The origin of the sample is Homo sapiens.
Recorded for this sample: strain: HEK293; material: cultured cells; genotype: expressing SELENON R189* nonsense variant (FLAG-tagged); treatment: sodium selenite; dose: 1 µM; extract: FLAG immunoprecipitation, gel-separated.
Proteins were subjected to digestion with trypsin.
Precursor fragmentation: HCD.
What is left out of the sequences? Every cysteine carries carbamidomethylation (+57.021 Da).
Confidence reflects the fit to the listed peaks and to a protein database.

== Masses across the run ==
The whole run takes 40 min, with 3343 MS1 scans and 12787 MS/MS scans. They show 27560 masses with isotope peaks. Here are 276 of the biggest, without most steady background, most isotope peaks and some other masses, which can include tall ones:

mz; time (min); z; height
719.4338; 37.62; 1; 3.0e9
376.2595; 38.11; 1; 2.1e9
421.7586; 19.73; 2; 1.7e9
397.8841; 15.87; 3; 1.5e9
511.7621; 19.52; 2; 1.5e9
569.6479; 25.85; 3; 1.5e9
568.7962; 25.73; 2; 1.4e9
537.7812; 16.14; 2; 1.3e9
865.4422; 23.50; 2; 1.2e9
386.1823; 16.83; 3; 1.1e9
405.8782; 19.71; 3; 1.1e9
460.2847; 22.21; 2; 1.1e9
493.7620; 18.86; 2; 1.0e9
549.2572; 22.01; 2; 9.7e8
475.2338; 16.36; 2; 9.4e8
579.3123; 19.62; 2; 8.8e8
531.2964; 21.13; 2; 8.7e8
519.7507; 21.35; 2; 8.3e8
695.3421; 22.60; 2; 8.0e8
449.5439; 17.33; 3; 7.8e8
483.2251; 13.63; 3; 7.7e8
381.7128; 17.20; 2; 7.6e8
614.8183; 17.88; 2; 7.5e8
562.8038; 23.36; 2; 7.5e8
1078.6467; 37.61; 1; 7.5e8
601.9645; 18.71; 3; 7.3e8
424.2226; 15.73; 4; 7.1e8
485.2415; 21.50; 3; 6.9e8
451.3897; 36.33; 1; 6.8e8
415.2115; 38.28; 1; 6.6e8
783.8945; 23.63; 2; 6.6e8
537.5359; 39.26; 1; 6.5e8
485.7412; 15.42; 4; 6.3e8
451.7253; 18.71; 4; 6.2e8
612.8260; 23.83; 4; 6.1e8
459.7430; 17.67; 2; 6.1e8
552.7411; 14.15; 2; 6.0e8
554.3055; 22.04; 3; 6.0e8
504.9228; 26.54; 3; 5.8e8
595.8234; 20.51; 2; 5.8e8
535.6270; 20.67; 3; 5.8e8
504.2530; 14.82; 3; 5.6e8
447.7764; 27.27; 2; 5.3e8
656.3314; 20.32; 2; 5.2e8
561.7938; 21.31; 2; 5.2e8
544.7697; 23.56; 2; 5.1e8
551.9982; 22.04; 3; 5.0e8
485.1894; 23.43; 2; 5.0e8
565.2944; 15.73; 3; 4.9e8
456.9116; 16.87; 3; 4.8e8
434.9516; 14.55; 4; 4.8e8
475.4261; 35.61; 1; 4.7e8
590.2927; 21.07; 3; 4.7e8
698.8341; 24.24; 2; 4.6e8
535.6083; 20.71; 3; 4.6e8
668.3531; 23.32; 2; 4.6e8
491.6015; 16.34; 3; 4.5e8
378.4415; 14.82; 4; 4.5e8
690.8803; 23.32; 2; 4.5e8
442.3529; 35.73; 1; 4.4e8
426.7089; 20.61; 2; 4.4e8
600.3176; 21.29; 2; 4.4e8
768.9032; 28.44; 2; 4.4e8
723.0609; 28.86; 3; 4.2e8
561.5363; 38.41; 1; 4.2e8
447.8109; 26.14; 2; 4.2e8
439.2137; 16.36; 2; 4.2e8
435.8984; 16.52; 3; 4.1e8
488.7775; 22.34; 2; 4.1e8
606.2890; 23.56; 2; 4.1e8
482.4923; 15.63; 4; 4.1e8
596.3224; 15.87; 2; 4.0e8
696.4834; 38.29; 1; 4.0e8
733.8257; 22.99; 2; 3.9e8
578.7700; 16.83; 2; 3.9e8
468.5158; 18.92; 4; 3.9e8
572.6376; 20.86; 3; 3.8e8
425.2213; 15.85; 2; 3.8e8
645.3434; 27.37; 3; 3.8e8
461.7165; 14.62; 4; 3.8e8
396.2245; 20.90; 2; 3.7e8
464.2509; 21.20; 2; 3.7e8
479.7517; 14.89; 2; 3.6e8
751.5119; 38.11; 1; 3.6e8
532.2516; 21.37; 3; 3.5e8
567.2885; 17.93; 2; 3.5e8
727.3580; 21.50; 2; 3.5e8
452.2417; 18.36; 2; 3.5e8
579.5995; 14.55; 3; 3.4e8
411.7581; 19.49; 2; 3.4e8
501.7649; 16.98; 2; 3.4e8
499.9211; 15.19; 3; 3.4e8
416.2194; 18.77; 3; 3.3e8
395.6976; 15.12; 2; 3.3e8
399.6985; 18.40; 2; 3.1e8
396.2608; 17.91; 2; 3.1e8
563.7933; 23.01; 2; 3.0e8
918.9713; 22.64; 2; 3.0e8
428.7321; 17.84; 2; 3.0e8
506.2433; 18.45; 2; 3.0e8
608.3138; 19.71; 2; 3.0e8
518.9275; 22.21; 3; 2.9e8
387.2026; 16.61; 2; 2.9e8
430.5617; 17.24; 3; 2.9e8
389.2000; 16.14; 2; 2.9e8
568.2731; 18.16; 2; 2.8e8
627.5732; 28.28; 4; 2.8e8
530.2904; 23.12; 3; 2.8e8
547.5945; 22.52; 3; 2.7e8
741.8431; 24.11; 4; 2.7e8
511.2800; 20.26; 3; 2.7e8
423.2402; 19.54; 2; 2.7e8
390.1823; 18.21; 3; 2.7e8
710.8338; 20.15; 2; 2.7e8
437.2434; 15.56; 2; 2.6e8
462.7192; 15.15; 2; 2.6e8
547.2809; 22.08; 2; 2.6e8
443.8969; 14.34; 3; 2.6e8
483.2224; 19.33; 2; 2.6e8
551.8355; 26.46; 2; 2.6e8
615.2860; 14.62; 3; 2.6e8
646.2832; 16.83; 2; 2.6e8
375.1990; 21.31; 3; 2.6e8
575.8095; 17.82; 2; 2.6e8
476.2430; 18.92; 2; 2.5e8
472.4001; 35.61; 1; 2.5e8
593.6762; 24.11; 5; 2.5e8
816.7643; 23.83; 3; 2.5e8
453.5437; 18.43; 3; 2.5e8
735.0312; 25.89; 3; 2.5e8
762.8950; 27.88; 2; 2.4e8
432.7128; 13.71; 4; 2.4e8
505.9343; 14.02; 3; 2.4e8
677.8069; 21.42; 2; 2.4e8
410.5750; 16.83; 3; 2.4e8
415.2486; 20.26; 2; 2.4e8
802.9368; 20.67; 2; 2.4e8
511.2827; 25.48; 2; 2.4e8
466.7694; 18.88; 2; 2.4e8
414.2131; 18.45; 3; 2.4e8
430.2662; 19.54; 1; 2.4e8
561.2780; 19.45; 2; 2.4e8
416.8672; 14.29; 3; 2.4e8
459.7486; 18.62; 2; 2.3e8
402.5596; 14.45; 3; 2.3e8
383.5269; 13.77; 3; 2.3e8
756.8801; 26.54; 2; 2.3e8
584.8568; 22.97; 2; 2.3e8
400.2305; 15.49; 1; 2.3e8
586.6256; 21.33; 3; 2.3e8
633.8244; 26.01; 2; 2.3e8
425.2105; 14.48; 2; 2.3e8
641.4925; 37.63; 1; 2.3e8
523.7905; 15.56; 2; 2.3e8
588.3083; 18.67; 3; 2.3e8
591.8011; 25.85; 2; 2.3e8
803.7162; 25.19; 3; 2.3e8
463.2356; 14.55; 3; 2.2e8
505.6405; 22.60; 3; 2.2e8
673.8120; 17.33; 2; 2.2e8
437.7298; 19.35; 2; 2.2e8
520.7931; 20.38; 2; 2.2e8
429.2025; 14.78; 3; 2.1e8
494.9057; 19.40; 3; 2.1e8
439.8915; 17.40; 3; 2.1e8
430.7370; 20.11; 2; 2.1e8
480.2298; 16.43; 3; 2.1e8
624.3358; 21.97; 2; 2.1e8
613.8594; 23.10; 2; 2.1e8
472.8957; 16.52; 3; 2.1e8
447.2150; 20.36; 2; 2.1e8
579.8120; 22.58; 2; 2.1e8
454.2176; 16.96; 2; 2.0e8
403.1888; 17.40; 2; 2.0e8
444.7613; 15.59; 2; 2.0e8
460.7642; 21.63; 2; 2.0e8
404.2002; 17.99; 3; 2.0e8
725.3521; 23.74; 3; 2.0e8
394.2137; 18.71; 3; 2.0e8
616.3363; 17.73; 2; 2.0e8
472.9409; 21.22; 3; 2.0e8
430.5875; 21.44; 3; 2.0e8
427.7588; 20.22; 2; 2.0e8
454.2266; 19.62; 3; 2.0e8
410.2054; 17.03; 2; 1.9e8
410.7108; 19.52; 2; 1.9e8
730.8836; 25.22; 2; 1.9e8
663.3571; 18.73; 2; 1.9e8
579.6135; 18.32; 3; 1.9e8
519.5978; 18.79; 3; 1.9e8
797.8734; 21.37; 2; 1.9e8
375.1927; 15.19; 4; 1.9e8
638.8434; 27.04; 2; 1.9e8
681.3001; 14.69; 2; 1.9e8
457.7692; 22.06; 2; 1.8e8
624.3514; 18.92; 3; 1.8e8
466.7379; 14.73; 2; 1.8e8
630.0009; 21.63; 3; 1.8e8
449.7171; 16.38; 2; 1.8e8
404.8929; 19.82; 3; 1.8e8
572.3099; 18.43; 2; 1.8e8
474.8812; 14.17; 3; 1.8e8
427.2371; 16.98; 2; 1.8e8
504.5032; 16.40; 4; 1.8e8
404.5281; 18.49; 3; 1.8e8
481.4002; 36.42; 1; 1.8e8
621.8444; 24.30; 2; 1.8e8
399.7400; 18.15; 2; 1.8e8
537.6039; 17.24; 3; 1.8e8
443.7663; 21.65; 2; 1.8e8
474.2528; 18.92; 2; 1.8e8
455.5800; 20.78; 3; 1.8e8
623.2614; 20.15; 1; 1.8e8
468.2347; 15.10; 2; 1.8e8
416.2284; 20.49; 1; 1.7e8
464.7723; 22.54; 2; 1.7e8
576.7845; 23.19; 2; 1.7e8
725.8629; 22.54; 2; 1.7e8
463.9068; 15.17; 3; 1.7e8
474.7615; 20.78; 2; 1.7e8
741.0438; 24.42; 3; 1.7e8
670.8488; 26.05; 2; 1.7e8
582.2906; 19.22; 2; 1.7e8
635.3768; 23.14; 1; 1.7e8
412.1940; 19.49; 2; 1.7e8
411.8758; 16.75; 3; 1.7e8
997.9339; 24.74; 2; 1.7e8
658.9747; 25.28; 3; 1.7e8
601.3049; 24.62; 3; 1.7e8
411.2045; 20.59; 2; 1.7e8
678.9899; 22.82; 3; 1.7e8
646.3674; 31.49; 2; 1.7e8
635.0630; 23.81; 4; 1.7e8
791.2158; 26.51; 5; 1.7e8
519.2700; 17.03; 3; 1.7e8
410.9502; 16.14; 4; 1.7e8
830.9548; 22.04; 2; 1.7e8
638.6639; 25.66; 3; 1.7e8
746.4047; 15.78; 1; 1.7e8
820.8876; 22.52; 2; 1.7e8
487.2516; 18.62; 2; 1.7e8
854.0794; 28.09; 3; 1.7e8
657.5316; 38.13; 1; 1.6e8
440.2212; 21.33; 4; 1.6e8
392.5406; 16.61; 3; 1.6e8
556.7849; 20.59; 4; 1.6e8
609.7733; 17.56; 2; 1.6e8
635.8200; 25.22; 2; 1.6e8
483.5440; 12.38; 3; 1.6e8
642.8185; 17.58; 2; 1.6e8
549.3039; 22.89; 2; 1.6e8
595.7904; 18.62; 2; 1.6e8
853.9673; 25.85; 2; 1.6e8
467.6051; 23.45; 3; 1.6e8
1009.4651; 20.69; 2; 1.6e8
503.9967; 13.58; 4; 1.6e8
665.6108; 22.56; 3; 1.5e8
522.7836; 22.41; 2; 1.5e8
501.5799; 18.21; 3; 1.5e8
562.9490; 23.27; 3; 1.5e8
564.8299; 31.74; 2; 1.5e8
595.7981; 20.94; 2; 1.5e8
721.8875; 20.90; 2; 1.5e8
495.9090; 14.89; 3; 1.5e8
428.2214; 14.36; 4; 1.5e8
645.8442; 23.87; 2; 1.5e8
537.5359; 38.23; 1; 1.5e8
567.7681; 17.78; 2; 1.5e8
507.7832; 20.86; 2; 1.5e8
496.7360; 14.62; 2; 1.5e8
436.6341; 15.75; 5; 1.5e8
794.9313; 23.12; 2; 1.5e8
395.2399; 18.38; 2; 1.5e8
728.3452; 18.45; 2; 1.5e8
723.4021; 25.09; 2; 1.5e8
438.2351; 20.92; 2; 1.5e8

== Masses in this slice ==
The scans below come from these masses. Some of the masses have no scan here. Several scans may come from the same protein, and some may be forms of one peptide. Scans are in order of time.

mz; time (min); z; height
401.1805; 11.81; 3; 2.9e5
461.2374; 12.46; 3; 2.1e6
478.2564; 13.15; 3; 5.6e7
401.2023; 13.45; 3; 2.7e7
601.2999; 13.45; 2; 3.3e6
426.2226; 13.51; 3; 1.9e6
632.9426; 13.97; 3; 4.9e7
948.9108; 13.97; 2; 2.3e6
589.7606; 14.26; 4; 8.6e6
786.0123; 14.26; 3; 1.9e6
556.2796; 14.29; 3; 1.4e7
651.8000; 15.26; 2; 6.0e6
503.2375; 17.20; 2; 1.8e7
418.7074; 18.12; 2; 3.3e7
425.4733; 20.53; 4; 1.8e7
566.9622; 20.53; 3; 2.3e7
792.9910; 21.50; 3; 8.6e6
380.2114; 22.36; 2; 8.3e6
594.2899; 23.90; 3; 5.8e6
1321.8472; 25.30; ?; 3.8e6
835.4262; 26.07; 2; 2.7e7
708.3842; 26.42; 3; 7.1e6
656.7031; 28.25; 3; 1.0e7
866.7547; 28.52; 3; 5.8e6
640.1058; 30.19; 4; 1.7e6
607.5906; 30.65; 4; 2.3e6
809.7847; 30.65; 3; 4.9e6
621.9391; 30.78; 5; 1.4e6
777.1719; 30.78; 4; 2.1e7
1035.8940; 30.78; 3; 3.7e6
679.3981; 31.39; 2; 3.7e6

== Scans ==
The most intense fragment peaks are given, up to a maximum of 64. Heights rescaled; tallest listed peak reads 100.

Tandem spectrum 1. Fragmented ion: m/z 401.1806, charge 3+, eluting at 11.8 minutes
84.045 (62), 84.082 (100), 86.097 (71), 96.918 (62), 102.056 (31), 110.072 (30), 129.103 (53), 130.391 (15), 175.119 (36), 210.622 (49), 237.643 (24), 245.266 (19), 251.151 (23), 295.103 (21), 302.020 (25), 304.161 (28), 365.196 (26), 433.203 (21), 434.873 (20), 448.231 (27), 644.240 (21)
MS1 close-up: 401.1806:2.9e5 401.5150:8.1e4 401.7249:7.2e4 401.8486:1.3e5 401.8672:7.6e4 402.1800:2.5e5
Ions assigned:
imm E-H2O: 84.045
imm L/I: 86.097
imm E: 102.056
imm H: 110.072
y1: 175.119
b2: 251.151
y2: 304.161
b4: 365.196
y3: 433.203
b5-CH4SO: 448.231
Interpretation: LHGGM[Oxidation]EQEER
Conf.: 0.99
From: ATP-dependent DNA helicase DDX31 (DDX31, Q9H8H2)

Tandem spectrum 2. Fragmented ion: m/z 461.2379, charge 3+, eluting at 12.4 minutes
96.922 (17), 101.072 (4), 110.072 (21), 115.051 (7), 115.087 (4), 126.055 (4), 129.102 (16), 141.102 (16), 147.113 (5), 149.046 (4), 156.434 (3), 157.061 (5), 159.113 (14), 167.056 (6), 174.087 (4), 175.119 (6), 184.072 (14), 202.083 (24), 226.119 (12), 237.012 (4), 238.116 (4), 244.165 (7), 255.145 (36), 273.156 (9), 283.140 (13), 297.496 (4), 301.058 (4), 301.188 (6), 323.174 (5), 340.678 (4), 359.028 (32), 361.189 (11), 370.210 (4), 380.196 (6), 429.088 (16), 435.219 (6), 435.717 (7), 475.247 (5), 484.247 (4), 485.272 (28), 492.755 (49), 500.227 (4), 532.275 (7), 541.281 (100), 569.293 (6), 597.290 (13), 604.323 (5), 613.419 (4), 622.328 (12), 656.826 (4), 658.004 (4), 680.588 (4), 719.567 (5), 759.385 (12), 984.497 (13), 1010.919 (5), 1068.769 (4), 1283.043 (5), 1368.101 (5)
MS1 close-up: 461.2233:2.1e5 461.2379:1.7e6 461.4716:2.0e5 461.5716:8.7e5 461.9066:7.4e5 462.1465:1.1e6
Ions assigned:
imm Q: 101.072
imm H: 110.072
b2: 115.051
y1-H2O: 129.102
y1: 147.113
a3: 174.087
b3-H2O: 184.072
b3: 202.083
PQ internal: 226.119
y2: 244.165
b4-H2O: 283.140
y3: 301.188
PPQ internal: 323.174
y4-H2O: 370.210
y7++: 380.196
y8-H2O++: 435.219
y8-NH3++: 435.717
y9-NH3++: 484.247
y5: 485.272
y9++: 492.755
y10-H2O++: 532.275
y10++: 541.281
PPQHH internal: 597.290
y6-H2O: 604.323
y6: 622.328
y7: 759.385
y9: 984.497
Interpretation: GGSVPPQHHPSGPK
Conf.: 0.99
From: Sorting nexin-18 (SNX18, Q96RF0)

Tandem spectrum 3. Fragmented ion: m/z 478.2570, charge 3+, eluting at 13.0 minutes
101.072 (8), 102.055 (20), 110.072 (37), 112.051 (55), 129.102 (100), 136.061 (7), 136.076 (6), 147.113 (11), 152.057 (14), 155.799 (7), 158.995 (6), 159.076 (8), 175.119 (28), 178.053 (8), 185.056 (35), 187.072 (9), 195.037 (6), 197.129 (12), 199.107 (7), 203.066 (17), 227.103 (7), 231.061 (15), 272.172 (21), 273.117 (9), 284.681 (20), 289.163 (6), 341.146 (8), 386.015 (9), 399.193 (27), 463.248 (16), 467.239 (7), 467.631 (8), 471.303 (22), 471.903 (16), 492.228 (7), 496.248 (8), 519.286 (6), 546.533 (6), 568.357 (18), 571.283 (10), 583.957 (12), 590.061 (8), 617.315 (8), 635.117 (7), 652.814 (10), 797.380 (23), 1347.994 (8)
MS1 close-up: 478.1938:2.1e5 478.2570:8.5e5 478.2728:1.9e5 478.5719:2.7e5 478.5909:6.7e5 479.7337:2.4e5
Ions assigned:
imm Q: 101.072
imm E: 102.055
imm Y: 136.076
y1: 175.119
y5++: 284.681
y9-NH3++: 463.248
y4: 471.303
y5: 568.357
Interpretation: KYQASSEAPPAKR
Conf.: 0.90
From: ATP-dependent DNA helicase DDX31 (DDX31, Q9H8H2)

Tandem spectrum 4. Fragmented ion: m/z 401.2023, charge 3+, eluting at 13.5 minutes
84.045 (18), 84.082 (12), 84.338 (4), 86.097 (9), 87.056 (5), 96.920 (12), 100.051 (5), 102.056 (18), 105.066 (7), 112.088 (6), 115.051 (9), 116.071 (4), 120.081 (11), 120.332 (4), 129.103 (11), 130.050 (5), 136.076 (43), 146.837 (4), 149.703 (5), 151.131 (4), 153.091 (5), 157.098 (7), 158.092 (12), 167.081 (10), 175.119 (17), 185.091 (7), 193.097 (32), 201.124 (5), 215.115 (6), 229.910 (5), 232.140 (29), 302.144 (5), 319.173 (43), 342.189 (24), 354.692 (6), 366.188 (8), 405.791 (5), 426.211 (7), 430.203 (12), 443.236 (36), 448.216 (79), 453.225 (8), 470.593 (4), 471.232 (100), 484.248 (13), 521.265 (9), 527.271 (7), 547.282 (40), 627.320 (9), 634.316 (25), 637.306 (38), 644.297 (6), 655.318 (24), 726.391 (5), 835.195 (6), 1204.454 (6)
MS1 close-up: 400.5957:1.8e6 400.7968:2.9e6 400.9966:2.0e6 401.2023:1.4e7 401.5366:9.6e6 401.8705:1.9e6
Ions assigned:
imm E-H2O: 84.045
a2: 87.056
imm E: 102.056
imm R-NH3: 112.088
b2: 115.051
y1-NH3: 158.092
y1: 175.119
b5++: 215.115
y4-H2O: 430.203
y4: 448.216
y5: 547.282
a7: 627.320
b7-H2O: 637.306
b7: 655.318
Interpretation: GGSRAPEVSDAR
Conf.: 0.90
From: Transcription factor ATOH8 (ATOH8, Q96SQ7)

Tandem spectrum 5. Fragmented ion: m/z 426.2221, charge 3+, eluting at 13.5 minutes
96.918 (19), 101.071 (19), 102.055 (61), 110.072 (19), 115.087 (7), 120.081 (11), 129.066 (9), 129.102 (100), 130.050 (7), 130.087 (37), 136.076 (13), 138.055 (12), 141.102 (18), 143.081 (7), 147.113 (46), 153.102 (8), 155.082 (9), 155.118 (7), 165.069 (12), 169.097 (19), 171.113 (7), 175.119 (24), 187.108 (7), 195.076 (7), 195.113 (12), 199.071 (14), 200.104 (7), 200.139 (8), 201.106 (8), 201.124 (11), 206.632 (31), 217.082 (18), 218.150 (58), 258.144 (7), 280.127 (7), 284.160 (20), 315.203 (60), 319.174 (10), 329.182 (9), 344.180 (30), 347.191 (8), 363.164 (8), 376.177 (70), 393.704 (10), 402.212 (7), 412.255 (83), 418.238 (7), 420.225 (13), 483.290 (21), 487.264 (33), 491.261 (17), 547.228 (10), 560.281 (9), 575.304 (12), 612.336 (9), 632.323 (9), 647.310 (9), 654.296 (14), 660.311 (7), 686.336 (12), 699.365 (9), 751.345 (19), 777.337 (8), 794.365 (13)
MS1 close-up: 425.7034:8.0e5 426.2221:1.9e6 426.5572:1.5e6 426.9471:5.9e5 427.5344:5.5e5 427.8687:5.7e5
Against scan 3, the neutral mass is about 156.10 Da lighter. Moved by the same mass, divided by the ion's charge: that scan's y4 to 315.203 (y3 here), y5 to 412.255 (y4 here), y5++ to 206.632 (y4++ here).
Ions assigned:
imm Q: 101.071
imm E: 102.055
y1-H2O: 129.102
y1-NH3: 130.087
imm Y: 136.076
y1: 147.113
y2-H2O: 200.139
y2-NH3: 201.124
y4++: 206.632
y2: 218.150
y3: 315.203
YQA internal: 363.164
y8++: 393.704
b3-H2O: 402.212
y4: 412.255
b3: 420.225
y5: 483.290
b4: 491.261
b5-H2O: 560.281
y6: 612.336
b6-H2O: 647.310
y7: 699.365
b7-NH3: 777.337
b7: 794.365
Interpretation: KYQASSEAPPAK
Conf.: 0.99
From: ATP-dependent DNA helicase DDX31 (DDX31, Q9H8H2)

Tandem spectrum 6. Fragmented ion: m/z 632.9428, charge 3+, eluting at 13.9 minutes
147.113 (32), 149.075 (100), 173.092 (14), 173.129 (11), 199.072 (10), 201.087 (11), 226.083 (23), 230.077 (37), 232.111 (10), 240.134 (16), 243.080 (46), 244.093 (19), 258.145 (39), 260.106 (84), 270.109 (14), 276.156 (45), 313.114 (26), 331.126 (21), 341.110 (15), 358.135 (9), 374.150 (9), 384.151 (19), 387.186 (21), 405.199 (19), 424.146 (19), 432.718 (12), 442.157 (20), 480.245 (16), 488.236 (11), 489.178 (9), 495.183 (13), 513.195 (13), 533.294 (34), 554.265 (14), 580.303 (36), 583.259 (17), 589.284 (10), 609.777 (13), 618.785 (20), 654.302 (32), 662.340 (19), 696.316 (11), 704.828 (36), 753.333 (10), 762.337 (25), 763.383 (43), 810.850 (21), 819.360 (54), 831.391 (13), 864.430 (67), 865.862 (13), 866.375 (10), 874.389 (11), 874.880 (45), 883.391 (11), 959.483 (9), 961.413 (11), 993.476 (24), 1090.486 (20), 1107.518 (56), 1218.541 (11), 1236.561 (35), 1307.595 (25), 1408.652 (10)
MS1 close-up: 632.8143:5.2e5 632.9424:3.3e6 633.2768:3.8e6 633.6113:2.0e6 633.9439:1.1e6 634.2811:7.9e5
Ions assigned:
y1: 147.113
TA internal: 173.092
AE internal: 201.087
EN-H2O internal: 226.083
ND internal: 230.077
a2: 232.111
b2-NH3: 243.080
EN internal: 244.093
y2-H2O: 258.145
b2: 260.106
y2: 276.156
NDT-H2O internal: 313.114
NDT internal: 331.126
QND internal: 358.135
b3: 374.150
y3-H2O: 387.186
y3: 405.199
y7++: 432.718
y8-H2O++: 488.236
b4: 489.178
y4: 533.294
y9++: 554.265
y10-H2O++: 609.777
y10++: 618.785
y11++: 654.302
y5: 662.340
y12-NH3++: 696.316
y12++: 704.828
y13-H2O++: 753.333
y13++: 762.337
y6: 763.383
y14-NH3++: 810.850
y14++: 819.360
y7: 864.430
y15-H2O++: 874.389
y15-NH3++: 874.880
y15++: 883.391
y8: 993.476
y9-NH3: 1090.486
y9: 1107.518
y10-H2O: 1218.541
y10: 1236.561
y11: 1307.595
y12: 1408.652
Interpretation: MQNDTAENETTEKEEK
Conf.: 0.99
From: Caldesmon (CALD1, Q05682)

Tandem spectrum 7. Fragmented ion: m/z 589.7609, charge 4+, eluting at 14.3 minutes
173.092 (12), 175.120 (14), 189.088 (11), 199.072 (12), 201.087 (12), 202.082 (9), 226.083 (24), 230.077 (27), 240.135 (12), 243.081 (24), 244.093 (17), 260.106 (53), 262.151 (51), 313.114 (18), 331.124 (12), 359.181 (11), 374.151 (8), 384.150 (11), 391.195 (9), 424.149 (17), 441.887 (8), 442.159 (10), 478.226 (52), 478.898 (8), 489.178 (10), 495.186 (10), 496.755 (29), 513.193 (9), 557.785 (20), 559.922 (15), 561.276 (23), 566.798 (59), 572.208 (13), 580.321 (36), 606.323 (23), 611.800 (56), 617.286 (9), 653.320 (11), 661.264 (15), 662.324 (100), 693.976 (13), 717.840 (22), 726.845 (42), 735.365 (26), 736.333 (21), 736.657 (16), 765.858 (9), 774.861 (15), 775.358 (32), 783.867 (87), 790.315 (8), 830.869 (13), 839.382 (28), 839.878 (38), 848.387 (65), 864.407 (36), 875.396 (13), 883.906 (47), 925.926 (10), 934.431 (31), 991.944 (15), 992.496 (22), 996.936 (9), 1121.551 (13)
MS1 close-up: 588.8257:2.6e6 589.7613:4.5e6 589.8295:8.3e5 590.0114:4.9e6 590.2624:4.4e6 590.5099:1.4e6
Compared with scan 6, the neutral mass is about 459.21 Da heavier. The peaks in common include scan 6's b2, b3 and b4. Shifted by that mass: scan 6's y1 to 606.323 (y5 here), y2 to 735.365 (y6 here), y3 to 864.407 (y7 here), y4 to 992.496 (y8 here), y5 to 1121.551 (y9 here).
Ions assigned:
TA internal: 173.092
y1: 175.120
AE internal: 201.087
ND-CO internal: 202.082
EN-H2O internal: 226.083
ND internal: 230.077
b2-NH3: 243.081
EN internal: 244.093
b2: 260.106
y2: 262.151
NDT-H2O internal: 313.114
NDT internal: 331.124
y6-H2O++: 359.181
b3: 374.151
y3: 391.195
y11+++: 441.887
y4: 478.226
b4: 489.178
y8++: 496.755
y9++: 561.276
y5: 606.323
y10++: 611.800
y11-H2O++: 653.320
b6: 661.264
y11++: 662.324
y12-H2O++: 717.840
y12++: 726.845
y6: 735.365
y13-H2O++: 774.861
y13-NH3++: 775.358
y13++: 783.867
y14-H2O++: 839.382
y14-NH3++: 839.878
y14++: 848.387
y7: 864.407
y15-NH3++: 875.396
y15++: 883.906
y16-NH3++: 925.926
y16++: 934.431
y17++: 991.944
y8: 992.496
y9: 1121.551
Interpretation: MQNDTAENETTEKEEKSESR
Conf.: 0.99
From: Caldesmon (CALD1, Q05682)

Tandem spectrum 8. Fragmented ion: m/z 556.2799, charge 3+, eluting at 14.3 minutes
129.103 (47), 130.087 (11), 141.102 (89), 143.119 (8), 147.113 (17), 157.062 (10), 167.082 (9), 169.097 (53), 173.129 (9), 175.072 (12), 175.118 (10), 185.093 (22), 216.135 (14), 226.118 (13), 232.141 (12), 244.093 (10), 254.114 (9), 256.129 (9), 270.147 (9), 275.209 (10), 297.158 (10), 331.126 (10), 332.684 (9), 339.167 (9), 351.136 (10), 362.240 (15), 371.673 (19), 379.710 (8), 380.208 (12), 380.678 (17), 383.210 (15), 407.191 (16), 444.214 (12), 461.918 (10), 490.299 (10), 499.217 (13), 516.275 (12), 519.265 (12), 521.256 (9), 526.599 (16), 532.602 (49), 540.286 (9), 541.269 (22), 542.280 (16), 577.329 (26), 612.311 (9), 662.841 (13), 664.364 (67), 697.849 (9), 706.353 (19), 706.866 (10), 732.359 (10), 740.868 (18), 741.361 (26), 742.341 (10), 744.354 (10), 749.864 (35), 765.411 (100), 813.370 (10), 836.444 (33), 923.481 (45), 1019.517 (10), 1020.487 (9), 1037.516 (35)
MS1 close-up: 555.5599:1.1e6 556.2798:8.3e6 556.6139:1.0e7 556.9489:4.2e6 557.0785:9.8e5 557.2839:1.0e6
Ions assigned:
y1-H2O: 129.103
y1-NH3: 130.087
a2: 141.102
y1: 147.113
SS-H2O internal: 157.062
PS-H2O internal: 167.082
b2: 169.097
SS internal: 175.072
PS internal: 185.093
SK internal: 216.135
b3: 256.129
y2: 275.209
y6++: 332.684
y3: 362.240
y7++: 383.210
y4: 490.299
b6-H2O: 499.217
y10++: 519.265
y16+++: 532.602
y5: 577.329
y13++: 662.841
y6: 664.364
y14-NH3++: 697.849
y14++: 706.353
y15-H2O++: 740.868
y15-NH3++: 741.361
b8: 744.354
y15++: 749.864
y7: 765.411
b9-H2O: 813.370
y8: 836.444
y9: 923.481
y10-H2O: 1019.517
y10-NH3: 1020.487
y10: 1037.516
Interpretation: APSSSSLNSATSSQSKK
Conf.: 0.99
From: DnaJ homolog subfamily C member 21 (DNAJC21, Q5F1R6)

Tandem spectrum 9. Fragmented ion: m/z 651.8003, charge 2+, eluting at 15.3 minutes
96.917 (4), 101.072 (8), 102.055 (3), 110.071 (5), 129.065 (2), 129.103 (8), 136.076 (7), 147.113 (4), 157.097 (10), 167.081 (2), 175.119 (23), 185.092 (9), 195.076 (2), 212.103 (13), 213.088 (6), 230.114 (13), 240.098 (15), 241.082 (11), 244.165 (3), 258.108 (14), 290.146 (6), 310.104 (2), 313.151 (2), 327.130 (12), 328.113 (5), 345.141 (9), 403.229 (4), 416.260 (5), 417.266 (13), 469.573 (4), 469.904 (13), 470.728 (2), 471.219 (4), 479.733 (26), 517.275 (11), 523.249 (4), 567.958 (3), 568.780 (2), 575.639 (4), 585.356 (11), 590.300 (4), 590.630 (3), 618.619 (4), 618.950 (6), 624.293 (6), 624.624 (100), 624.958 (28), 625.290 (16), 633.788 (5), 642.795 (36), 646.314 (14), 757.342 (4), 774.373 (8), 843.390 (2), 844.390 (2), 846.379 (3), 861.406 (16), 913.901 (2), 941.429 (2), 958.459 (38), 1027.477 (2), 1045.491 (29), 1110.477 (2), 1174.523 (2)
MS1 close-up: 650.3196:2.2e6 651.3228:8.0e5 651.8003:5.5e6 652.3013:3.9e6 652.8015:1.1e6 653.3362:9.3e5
Ions assigned:
a1: 101.072
imm E: 102.055
SP-CO internal: 157.097
SP-H2O internal: 167.081
y1: 175.119
SP internal: 185.092
a2: 230.114
b2-H2O: 240.098
b2-NH3: 241.082
b2: 258.108
y2: 290.146
PSQ internal: 313.151
b3-H2O: 327.130
b3-NH3: 328.113
b3: 345.141
y3: 403.229
y8-H2O++: 470.728
y8-NH3++: 471.219
y8++: 479.733
y4: 517.275
y9++: 523.249
parent-H2O++: 642.795
y5: 646.314
y6-NH3: 757.342
y6: 774.373
y7-H2O: 843.390
y7: 861.406
y8-NH3: 941.429
y8: 958.459
y9-H2O: 1027.477
y9: 1045.491
b10-H2O: 1110.477
y10: 1174.523
Interpretation: QESPSQENIDR
Conf.: 0.99
From: NEDD8 ultimate buster 1 (NUB1, Q9Y5A7)

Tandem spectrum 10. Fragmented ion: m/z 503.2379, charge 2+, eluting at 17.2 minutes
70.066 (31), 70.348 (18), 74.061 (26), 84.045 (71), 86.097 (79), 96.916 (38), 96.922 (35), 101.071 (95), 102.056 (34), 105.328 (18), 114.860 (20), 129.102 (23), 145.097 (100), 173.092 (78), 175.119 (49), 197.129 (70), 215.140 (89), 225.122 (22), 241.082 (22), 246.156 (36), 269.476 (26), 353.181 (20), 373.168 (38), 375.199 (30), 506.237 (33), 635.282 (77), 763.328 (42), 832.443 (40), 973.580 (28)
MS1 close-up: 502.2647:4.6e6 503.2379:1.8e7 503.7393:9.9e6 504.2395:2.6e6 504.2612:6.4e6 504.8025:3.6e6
Ions assigned:
imm E-H2O: 84.045
imm L/I: 86.097
imm Q: 101.071
a1: 102.056
y1: 175.119
a2: 215.140
b2-H2O: 225.122
y2: 246.156
b3-H2O: 353.181
y6-H2O++: 373.168
y3: 375.199
y4: 506.237
y5: 635.282
Interpretation: ELQEMEAR
Conf.: 0.99
From: DnaJ homolog subfamily C member 21 (DNAJC21, Q5F1R6)

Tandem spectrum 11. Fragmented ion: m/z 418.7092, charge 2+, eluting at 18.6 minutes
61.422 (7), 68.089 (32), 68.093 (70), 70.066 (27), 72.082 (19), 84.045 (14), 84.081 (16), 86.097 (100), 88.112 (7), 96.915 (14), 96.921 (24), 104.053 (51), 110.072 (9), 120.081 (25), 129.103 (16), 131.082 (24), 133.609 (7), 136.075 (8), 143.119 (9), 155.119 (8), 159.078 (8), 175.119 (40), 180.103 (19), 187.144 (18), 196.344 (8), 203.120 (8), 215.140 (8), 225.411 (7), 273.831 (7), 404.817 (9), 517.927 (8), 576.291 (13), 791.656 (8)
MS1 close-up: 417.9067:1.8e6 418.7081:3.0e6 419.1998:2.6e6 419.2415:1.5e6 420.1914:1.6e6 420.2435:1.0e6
Ions assigned: no assignments
Interpretation: unknown

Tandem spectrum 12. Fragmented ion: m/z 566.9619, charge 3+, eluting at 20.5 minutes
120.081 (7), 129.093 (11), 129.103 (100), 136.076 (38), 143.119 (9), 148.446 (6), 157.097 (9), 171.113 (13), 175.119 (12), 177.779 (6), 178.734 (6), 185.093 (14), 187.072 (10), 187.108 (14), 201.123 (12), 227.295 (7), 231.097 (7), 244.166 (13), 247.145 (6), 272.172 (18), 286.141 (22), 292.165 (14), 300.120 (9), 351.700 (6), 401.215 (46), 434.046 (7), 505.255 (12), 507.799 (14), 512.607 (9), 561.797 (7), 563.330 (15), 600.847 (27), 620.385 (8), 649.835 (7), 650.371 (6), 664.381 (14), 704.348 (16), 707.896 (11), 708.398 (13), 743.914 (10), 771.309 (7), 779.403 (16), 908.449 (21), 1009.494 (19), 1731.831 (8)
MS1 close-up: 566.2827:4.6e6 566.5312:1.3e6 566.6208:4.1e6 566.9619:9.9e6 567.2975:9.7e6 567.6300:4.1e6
Ions assigned:
imm Y: 136.076
y1: 175.119
y2: 272.172
GLN[Deamidated] internal: 286.141
b2: 292.165
y8++: 505.255
y13+++: 512.607
y9++: 561.797
y4: 563.330
y5: 664.381
y6: 779.403
y7: 908.449
y8: 1009.494
Interpretation: YKGLN[Deamidated]LTEDTYKPR
Conf.: 0.90
From: Galectin-3-binding protein (LGALS3BP, Q08380)

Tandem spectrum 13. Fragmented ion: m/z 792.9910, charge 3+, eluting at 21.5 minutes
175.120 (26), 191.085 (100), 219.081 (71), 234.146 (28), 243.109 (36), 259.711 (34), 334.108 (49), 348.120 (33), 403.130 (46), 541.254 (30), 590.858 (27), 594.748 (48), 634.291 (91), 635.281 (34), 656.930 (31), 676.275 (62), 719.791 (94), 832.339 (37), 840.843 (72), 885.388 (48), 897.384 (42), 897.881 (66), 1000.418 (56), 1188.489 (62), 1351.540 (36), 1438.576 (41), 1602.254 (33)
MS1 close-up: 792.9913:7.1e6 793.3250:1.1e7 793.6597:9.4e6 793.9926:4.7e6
Ions assigned:
y1: 175.120
a2: 191.085
b2: 219.081
NQ internal: 243.109
b3: 334.108
b4-H2O: 403.130
y13++: 594.748
y8: 634.291
y14++: 676.275
y15++: 719.791
y17-NH3++: 832.339
y17++: 840.843
y10: 885.388
y18++: 897.384
y18++ iso1: 897.881
y11: 1000.418
y13: 1188.489
y14: 1351.540
y15: 1438.576
Interpretation: SMDSYLNQSYGMDNHSGGGGGSR
Conf.: 0.99
From: DBIRD complex subunit ZNF326 (ZNF326, Q5BKZ1)

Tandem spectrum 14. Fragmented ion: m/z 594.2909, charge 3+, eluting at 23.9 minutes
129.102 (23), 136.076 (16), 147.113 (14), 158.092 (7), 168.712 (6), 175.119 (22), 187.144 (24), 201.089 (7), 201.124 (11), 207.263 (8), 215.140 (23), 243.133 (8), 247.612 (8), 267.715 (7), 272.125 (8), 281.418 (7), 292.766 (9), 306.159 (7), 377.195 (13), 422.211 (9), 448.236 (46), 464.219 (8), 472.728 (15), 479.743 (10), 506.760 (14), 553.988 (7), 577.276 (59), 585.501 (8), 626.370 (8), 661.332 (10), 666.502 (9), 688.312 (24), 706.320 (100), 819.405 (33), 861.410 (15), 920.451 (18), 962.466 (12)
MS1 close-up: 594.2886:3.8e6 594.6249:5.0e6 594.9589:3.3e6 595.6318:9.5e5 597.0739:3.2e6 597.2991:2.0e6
Ions assigned:
a2: 158.092
y1: 175.119
TL-CO internal: 187.144
EA internal: 201.089
TL internal: 215.140
LE internal: 243.133
EAA internal: 272.125
y2: 306.159
y3: 377.195
y4: 448.236
b9-H2O++: 472.728
y5: 577.276
b6: 661.332
y6-H2O: 688.312
y6: 706.320
y7: 819.405
b8: 861.410
y8: 920.451
b9: 962.466
Interpretation: QGKFEAAETLEEAAMR
Conf.: 0.99
From: Kinesin light chain 1 (KLC1, Q07866)

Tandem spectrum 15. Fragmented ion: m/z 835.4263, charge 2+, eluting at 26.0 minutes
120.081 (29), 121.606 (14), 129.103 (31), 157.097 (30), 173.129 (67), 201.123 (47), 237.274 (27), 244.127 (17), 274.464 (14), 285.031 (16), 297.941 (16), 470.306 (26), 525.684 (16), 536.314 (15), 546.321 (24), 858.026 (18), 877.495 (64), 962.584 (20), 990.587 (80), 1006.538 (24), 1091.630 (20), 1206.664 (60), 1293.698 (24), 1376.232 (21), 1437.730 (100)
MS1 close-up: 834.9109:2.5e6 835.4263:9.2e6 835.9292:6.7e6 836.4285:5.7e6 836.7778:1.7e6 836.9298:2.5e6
Ions assigned:
imm F: 120.081
GV-CO internal: 129.103
GV internal: 157.097
a2: 173.129
b2: 201.123
b4: 470.306
b9++: 546.321
b7: 877.495
a8: 962.584
b8: 990.587
b9: 1091.630
b10: 1206.664
b11: 1293.698
b13: 1437.730
Interpretation: TVIRPFYLTN[Deamidated]SSGVD
Conf.: 0.99
From: Galectin-3-binding protein (LGALS3BP, Q08380)

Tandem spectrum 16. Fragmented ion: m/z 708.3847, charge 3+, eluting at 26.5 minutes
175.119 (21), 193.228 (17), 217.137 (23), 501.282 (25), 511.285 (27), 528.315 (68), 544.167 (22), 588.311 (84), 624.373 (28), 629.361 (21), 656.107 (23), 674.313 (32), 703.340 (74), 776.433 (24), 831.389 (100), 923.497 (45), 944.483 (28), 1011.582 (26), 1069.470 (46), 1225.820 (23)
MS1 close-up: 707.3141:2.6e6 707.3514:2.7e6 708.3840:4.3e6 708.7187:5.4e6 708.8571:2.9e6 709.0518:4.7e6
Ions assigned:
y1: 175.119
y4: 501.282
b5: 511.285
y5: 588.311
b6: 624.373
y6: 703.340
y8: 944.483
Interpretation: PAVDKLLLEEALQDSPQTR
Conf.: 0.90
From: DCC-interacting protein 13-beta (APPL2, Q8NEU8)
Likely interfering peptide: GTAYTFFTPGNLK/2 at m/z 708.86, with y5 528.315, y6 629.361, y7 776.433, y8 923.497

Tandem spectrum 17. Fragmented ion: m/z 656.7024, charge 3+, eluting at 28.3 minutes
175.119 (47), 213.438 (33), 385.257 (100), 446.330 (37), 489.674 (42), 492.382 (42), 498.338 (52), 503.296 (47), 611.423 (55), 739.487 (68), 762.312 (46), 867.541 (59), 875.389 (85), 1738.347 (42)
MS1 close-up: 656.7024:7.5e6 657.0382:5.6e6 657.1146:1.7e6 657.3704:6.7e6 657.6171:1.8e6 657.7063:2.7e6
Ions assigned:
y1: 175.119
y3: 385.257
y4: 498.338
y5: 611.423
y6: 739.487
b6: 762.312
y7: 867.541
b7: 875.389
Interpretation: CKEENTIILQQLLPLR
Conf.: 0.99
From: Neurolysin, mitochondrial (NLN, Q9BYT8)

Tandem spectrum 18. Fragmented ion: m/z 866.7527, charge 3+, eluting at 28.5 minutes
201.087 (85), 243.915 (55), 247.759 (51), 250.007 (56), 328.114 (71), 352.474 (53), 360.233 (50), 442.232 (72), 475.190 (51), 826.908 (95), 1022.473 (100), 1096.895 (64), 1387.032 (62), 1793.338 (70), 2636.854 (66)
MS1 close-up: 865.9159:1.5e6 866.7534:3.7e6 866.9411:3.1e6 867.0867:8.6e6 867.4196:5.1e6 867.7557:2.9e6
Ions assigned:
b2: 201.087
PDD internal: 328.114
b5: 442.232
y17++: 1022.473
Interpretation: AELGALPDDFIDSLEKTDDDKYK
Conf.: 0.60
From: Neurolysin, mitochondrial (NLN, Q9BYT8), if the peptide is right

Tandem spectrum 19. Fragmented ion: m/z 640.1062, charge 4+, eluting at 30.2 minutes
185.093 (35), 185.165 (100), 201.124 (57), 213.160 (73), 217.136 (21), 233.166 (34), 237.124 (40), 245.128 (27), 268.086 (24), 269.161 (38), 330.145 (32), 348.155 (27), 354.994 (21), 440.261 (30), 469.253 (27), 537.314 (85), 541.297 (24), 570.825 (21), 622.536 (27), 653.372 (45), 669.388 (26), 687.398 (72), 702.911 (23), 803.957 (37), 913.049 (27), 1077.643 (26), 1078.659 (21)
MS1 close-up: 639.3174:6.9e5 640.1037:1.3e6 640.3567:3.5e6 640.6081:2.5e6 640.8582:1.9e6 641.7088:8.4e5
Ions assigned:
a2: 185.165
b2: 213.160
PSY-H2O internal: 330.145
PSY internal: 348.155
PSDLK internal: 541.297
y11++: 653.372
y6-H2O: 669.388
y6: 687.398
y12++: 702.911
y14++: 803.957
y9: 1077.643
Interpretation: VLIFPSYMTTVIDYVKPSDLKK
Conf.: 0.90
From: CDK5 and ABL1 enzyme substrate 1 (CABLES1, Q8TDN4)

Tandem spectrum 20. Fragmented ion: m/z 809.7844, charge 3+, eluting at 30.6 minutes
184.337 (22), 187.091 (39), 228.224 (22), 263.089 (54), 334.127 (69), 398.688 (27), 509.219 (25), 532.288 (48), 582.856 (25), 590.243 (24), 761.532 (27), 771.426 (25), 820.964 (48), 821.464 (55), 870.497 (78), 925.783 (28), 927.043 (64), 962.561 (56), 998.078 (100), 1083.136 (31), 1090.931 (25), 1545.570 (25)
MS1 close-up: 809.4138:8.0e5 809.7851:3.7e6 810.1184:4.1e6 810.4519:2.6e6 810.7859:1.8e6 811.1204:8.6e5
Ions assigned:
b2: 263.089
b3: 334.127
y14++: 771.426
y15++: 820.964
y15++ iso1: 821.464
y16++: 870.497
y17++: 927.043
y18++: 962.561
y19++: 998.078
y21++: 1083.136
Interpretation: MMAVAALVVNFSQPVAGRPSLLR
Conf.: 0.90
From: Neurolysin, mitochondrial (NLN, Q9BYT8)

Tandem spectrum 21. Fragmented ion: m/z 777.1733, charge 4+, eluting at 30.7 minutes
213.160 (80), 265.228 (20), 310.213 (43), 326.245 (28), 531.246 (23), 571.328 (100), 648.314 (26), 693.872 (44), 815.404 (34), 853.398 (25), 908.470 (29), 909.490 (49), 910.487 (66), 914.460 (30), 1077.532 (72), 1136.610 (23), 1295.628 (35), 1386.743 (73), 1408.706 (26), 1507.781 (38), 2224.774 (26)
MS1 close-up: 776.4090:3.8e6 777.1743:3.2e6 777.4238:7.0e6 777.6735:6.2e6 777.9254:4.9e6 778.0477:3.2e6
Ions assigned:
b2: 213.160
LVP internal: 310.213
b3: 326.245
y5: 571.328
y12++: 693.872
y7: 815.404
y8: 914.460
y9: 1077.532
y12: 1386.743
b13: 1507.781
Interpretation: IVLLDESFHPLNELVPLVYVEDPKGNR
Conf.: 0.90
From: Alpha-2-macroglobulin (A2M, Q7SIH1, Bos taurus), a common contaminant

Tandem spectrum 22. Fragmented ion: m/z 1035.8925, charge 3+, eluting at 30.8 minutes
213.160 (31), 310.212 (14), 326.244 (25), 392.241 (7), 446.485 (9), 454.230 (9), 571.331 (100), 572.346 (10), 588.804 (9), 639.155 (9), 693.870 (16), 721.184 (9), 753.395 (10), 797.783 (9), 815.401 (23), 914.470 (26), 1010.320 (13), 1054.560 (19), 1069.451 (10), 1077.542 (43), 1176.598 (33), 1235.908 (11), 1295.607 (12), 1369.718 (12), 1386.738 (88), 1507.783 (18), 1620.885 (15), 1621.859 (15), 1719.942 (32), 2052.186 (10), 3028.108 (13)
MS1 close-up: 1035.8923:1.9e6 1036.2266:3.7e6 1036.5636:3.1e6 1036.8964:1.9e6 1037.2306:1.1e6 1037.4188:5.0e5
Same neutral mass as scan 21, in a different charge state and at about the same time. Recurring here: scan 21's b3, b13, y5, y7, y8, y9, y12 and y12++.
Ions assigned:
b2: 213.160
LVP internal: 310.212
b3: 326.244
PLNE internal: 454.230
y5: 571.331
PLVYV internal: 572.346
y10++: 588.804
y12++: 693.870
y7: 815.401
y8: 914.470
b9: 1054.560
y9: 1077.542
y10: 1176.598
y12-NH3: 1369.718
y12: 1386.738
b13: 1507.783
b15: 1719.942
Interpretation: IVLLDESFHPLNELVPLVYVEDPKGNR
Conf.: 0.90
From: Alpha-2-macroglobulin (A2M, Q7SIH1, Bos taurus), a common contaminant

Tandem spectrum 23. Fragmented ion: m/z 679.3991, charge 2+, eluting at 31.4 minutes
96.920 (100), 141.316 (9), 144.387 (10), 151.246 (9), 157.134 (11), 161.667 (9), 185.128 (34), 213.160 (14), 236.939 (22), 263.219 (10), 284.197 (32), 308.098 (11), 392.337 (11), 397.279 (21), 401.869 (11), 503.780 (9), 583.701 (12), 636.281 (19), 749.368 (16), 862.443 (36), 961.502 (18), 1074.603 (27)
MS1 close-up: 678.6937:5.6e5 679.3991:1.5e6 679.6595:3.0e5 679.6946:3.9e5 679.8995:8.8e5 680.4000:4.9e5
Ions assigned:
a2: 157.134
b2: 185.128
VL internal: 213.160
b3: 284.197
b4: 397.279
y5: 636.281
y6: 749.368
y7: 862.443
y8: 961.502
y9: 1074.603
Interpretation: IAVLVLLNEMSR
Conf.: 0.99
From: Anaphase-promoting complex subunit 5 (ANAPC5, Q9UJX4)

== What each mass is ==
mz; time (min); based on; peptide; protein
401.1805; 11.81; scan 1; LHGGM[Oxidation]EQEER; DDX31
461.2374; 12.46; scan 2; GGSVPPQHHPSGPK; SNX18
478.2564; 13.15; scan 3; KYQASSEAPPAKR; DDX31
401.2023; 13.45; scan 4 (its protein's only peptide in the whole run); GGSRAPEVSDAR; ATOH8 (rests on one peptide)
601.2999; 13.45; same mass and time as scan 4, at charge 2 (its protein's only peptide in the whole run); GGSRAPEVSDAR; ATOH8 (rests on one peptide)
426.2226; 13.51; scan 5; KYQASSEAPPAK; DDX31
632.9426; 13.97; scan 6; MQNDTAENETTEKEEK; CALD1
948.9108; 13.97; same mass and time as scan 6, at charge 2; MQNDTAENETTEKEEK; CALD1
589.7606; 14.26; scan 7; MQNDTAENETTEKEEKSESR; CALD1
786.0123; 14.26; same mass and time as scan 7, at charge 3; MQNDTAENETTEKEEKSESR; CALD1
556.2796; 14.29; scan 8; APSSSSLNSATSSQSKK; DNAJC21
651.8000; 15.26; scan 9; QESPSQENIDR; NUB1
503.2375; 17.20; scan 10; ELQEMEAR; DNAJC21
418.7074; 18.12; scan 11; unlabelled; -
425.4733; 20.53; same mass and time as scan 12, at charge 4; YKGLN[Deamidated]LTEDTYKPR; LGALS3BP
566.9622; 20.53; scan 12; YKGLN[Deamidated]LTEDTYKPR; LGALS3BP
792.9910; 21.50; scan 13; SMDSYLNQSYGMDNHSGGGGGSR; ZNF326
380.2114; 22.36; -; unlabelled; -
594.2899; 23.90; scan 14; QGKFEAAETLEEAAMR; KLC1
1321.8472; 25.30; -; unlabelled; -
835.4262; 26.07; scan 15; TVIRPFYLTN[Deamidated]SSGVD; LGALS3BP
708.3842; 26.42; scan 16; PAVDKLLLEEALQDSPQTR; APPL2
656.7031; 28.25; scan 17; CKEENTIILQQLLPLR; NLN
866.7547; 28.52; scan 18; AELGALPDDFIDSLEKTDDDKYK (uncertain); NLN, if the peptide is right
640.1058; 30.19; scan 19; VLIFPSYMTTVIDYVKPSDLKK; CABLES1
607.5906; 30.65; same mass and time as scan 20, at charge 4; MMAVAALVVNFSQPVAGRPSLLR; NLN
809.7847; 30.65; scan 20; MMAVAALVVNFSQPVAGRPSLLR; NLN
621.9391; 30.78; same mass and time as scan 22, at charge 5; IVLLDESFHPLNELVPLVYVEDPKGNR; A2M of Bos taurus, a contaminant
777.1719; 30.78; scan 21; IVLLDESFHPLNELVPLVYVEDPKGNR; A2M of Bos taurus, a contaminant
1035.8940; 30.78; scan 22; IVLLDESFHPLNELVPLVYVEDPKGNR; A2M of Bos taurus, a contaminant
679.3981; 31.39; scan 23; IAVLVLLNEMSR; ANAPC5

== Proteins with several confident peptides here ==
- Scans 1, 3 and 5: 3 peptides of ATP-dependent DNA helicase DDX31 (DDX31, Q9H8H2). These scans cover residues 138-150 and 558-567 of its 851 residues.
- Scans 6 and 7: 2 peptides of Caldesmon (CALD1, Q05682). These scans cover residues 137-156 of its 793 residues.
- Scans 8 and 10: 2 peptides of DnaJ homolog subfamily C member 21 (DNAJC21, Q5F1R6). These scans cover residues 267-274 and 509-525 of its 531 residues.
- Scans 12 and 15: 2 peptides of Galectin-3-binding protein (LGALS3BP, Q08380). These scans cover residues 394-407 and 571-585 of its 585 residues.
- Scans 17 and 20: 2 peptides of Neurolysin, mitochondrial (NLN, Q9BYT8). These scans cover residues 272-287 and 466-488 of its 704 residues. Scan 18 may belong here too.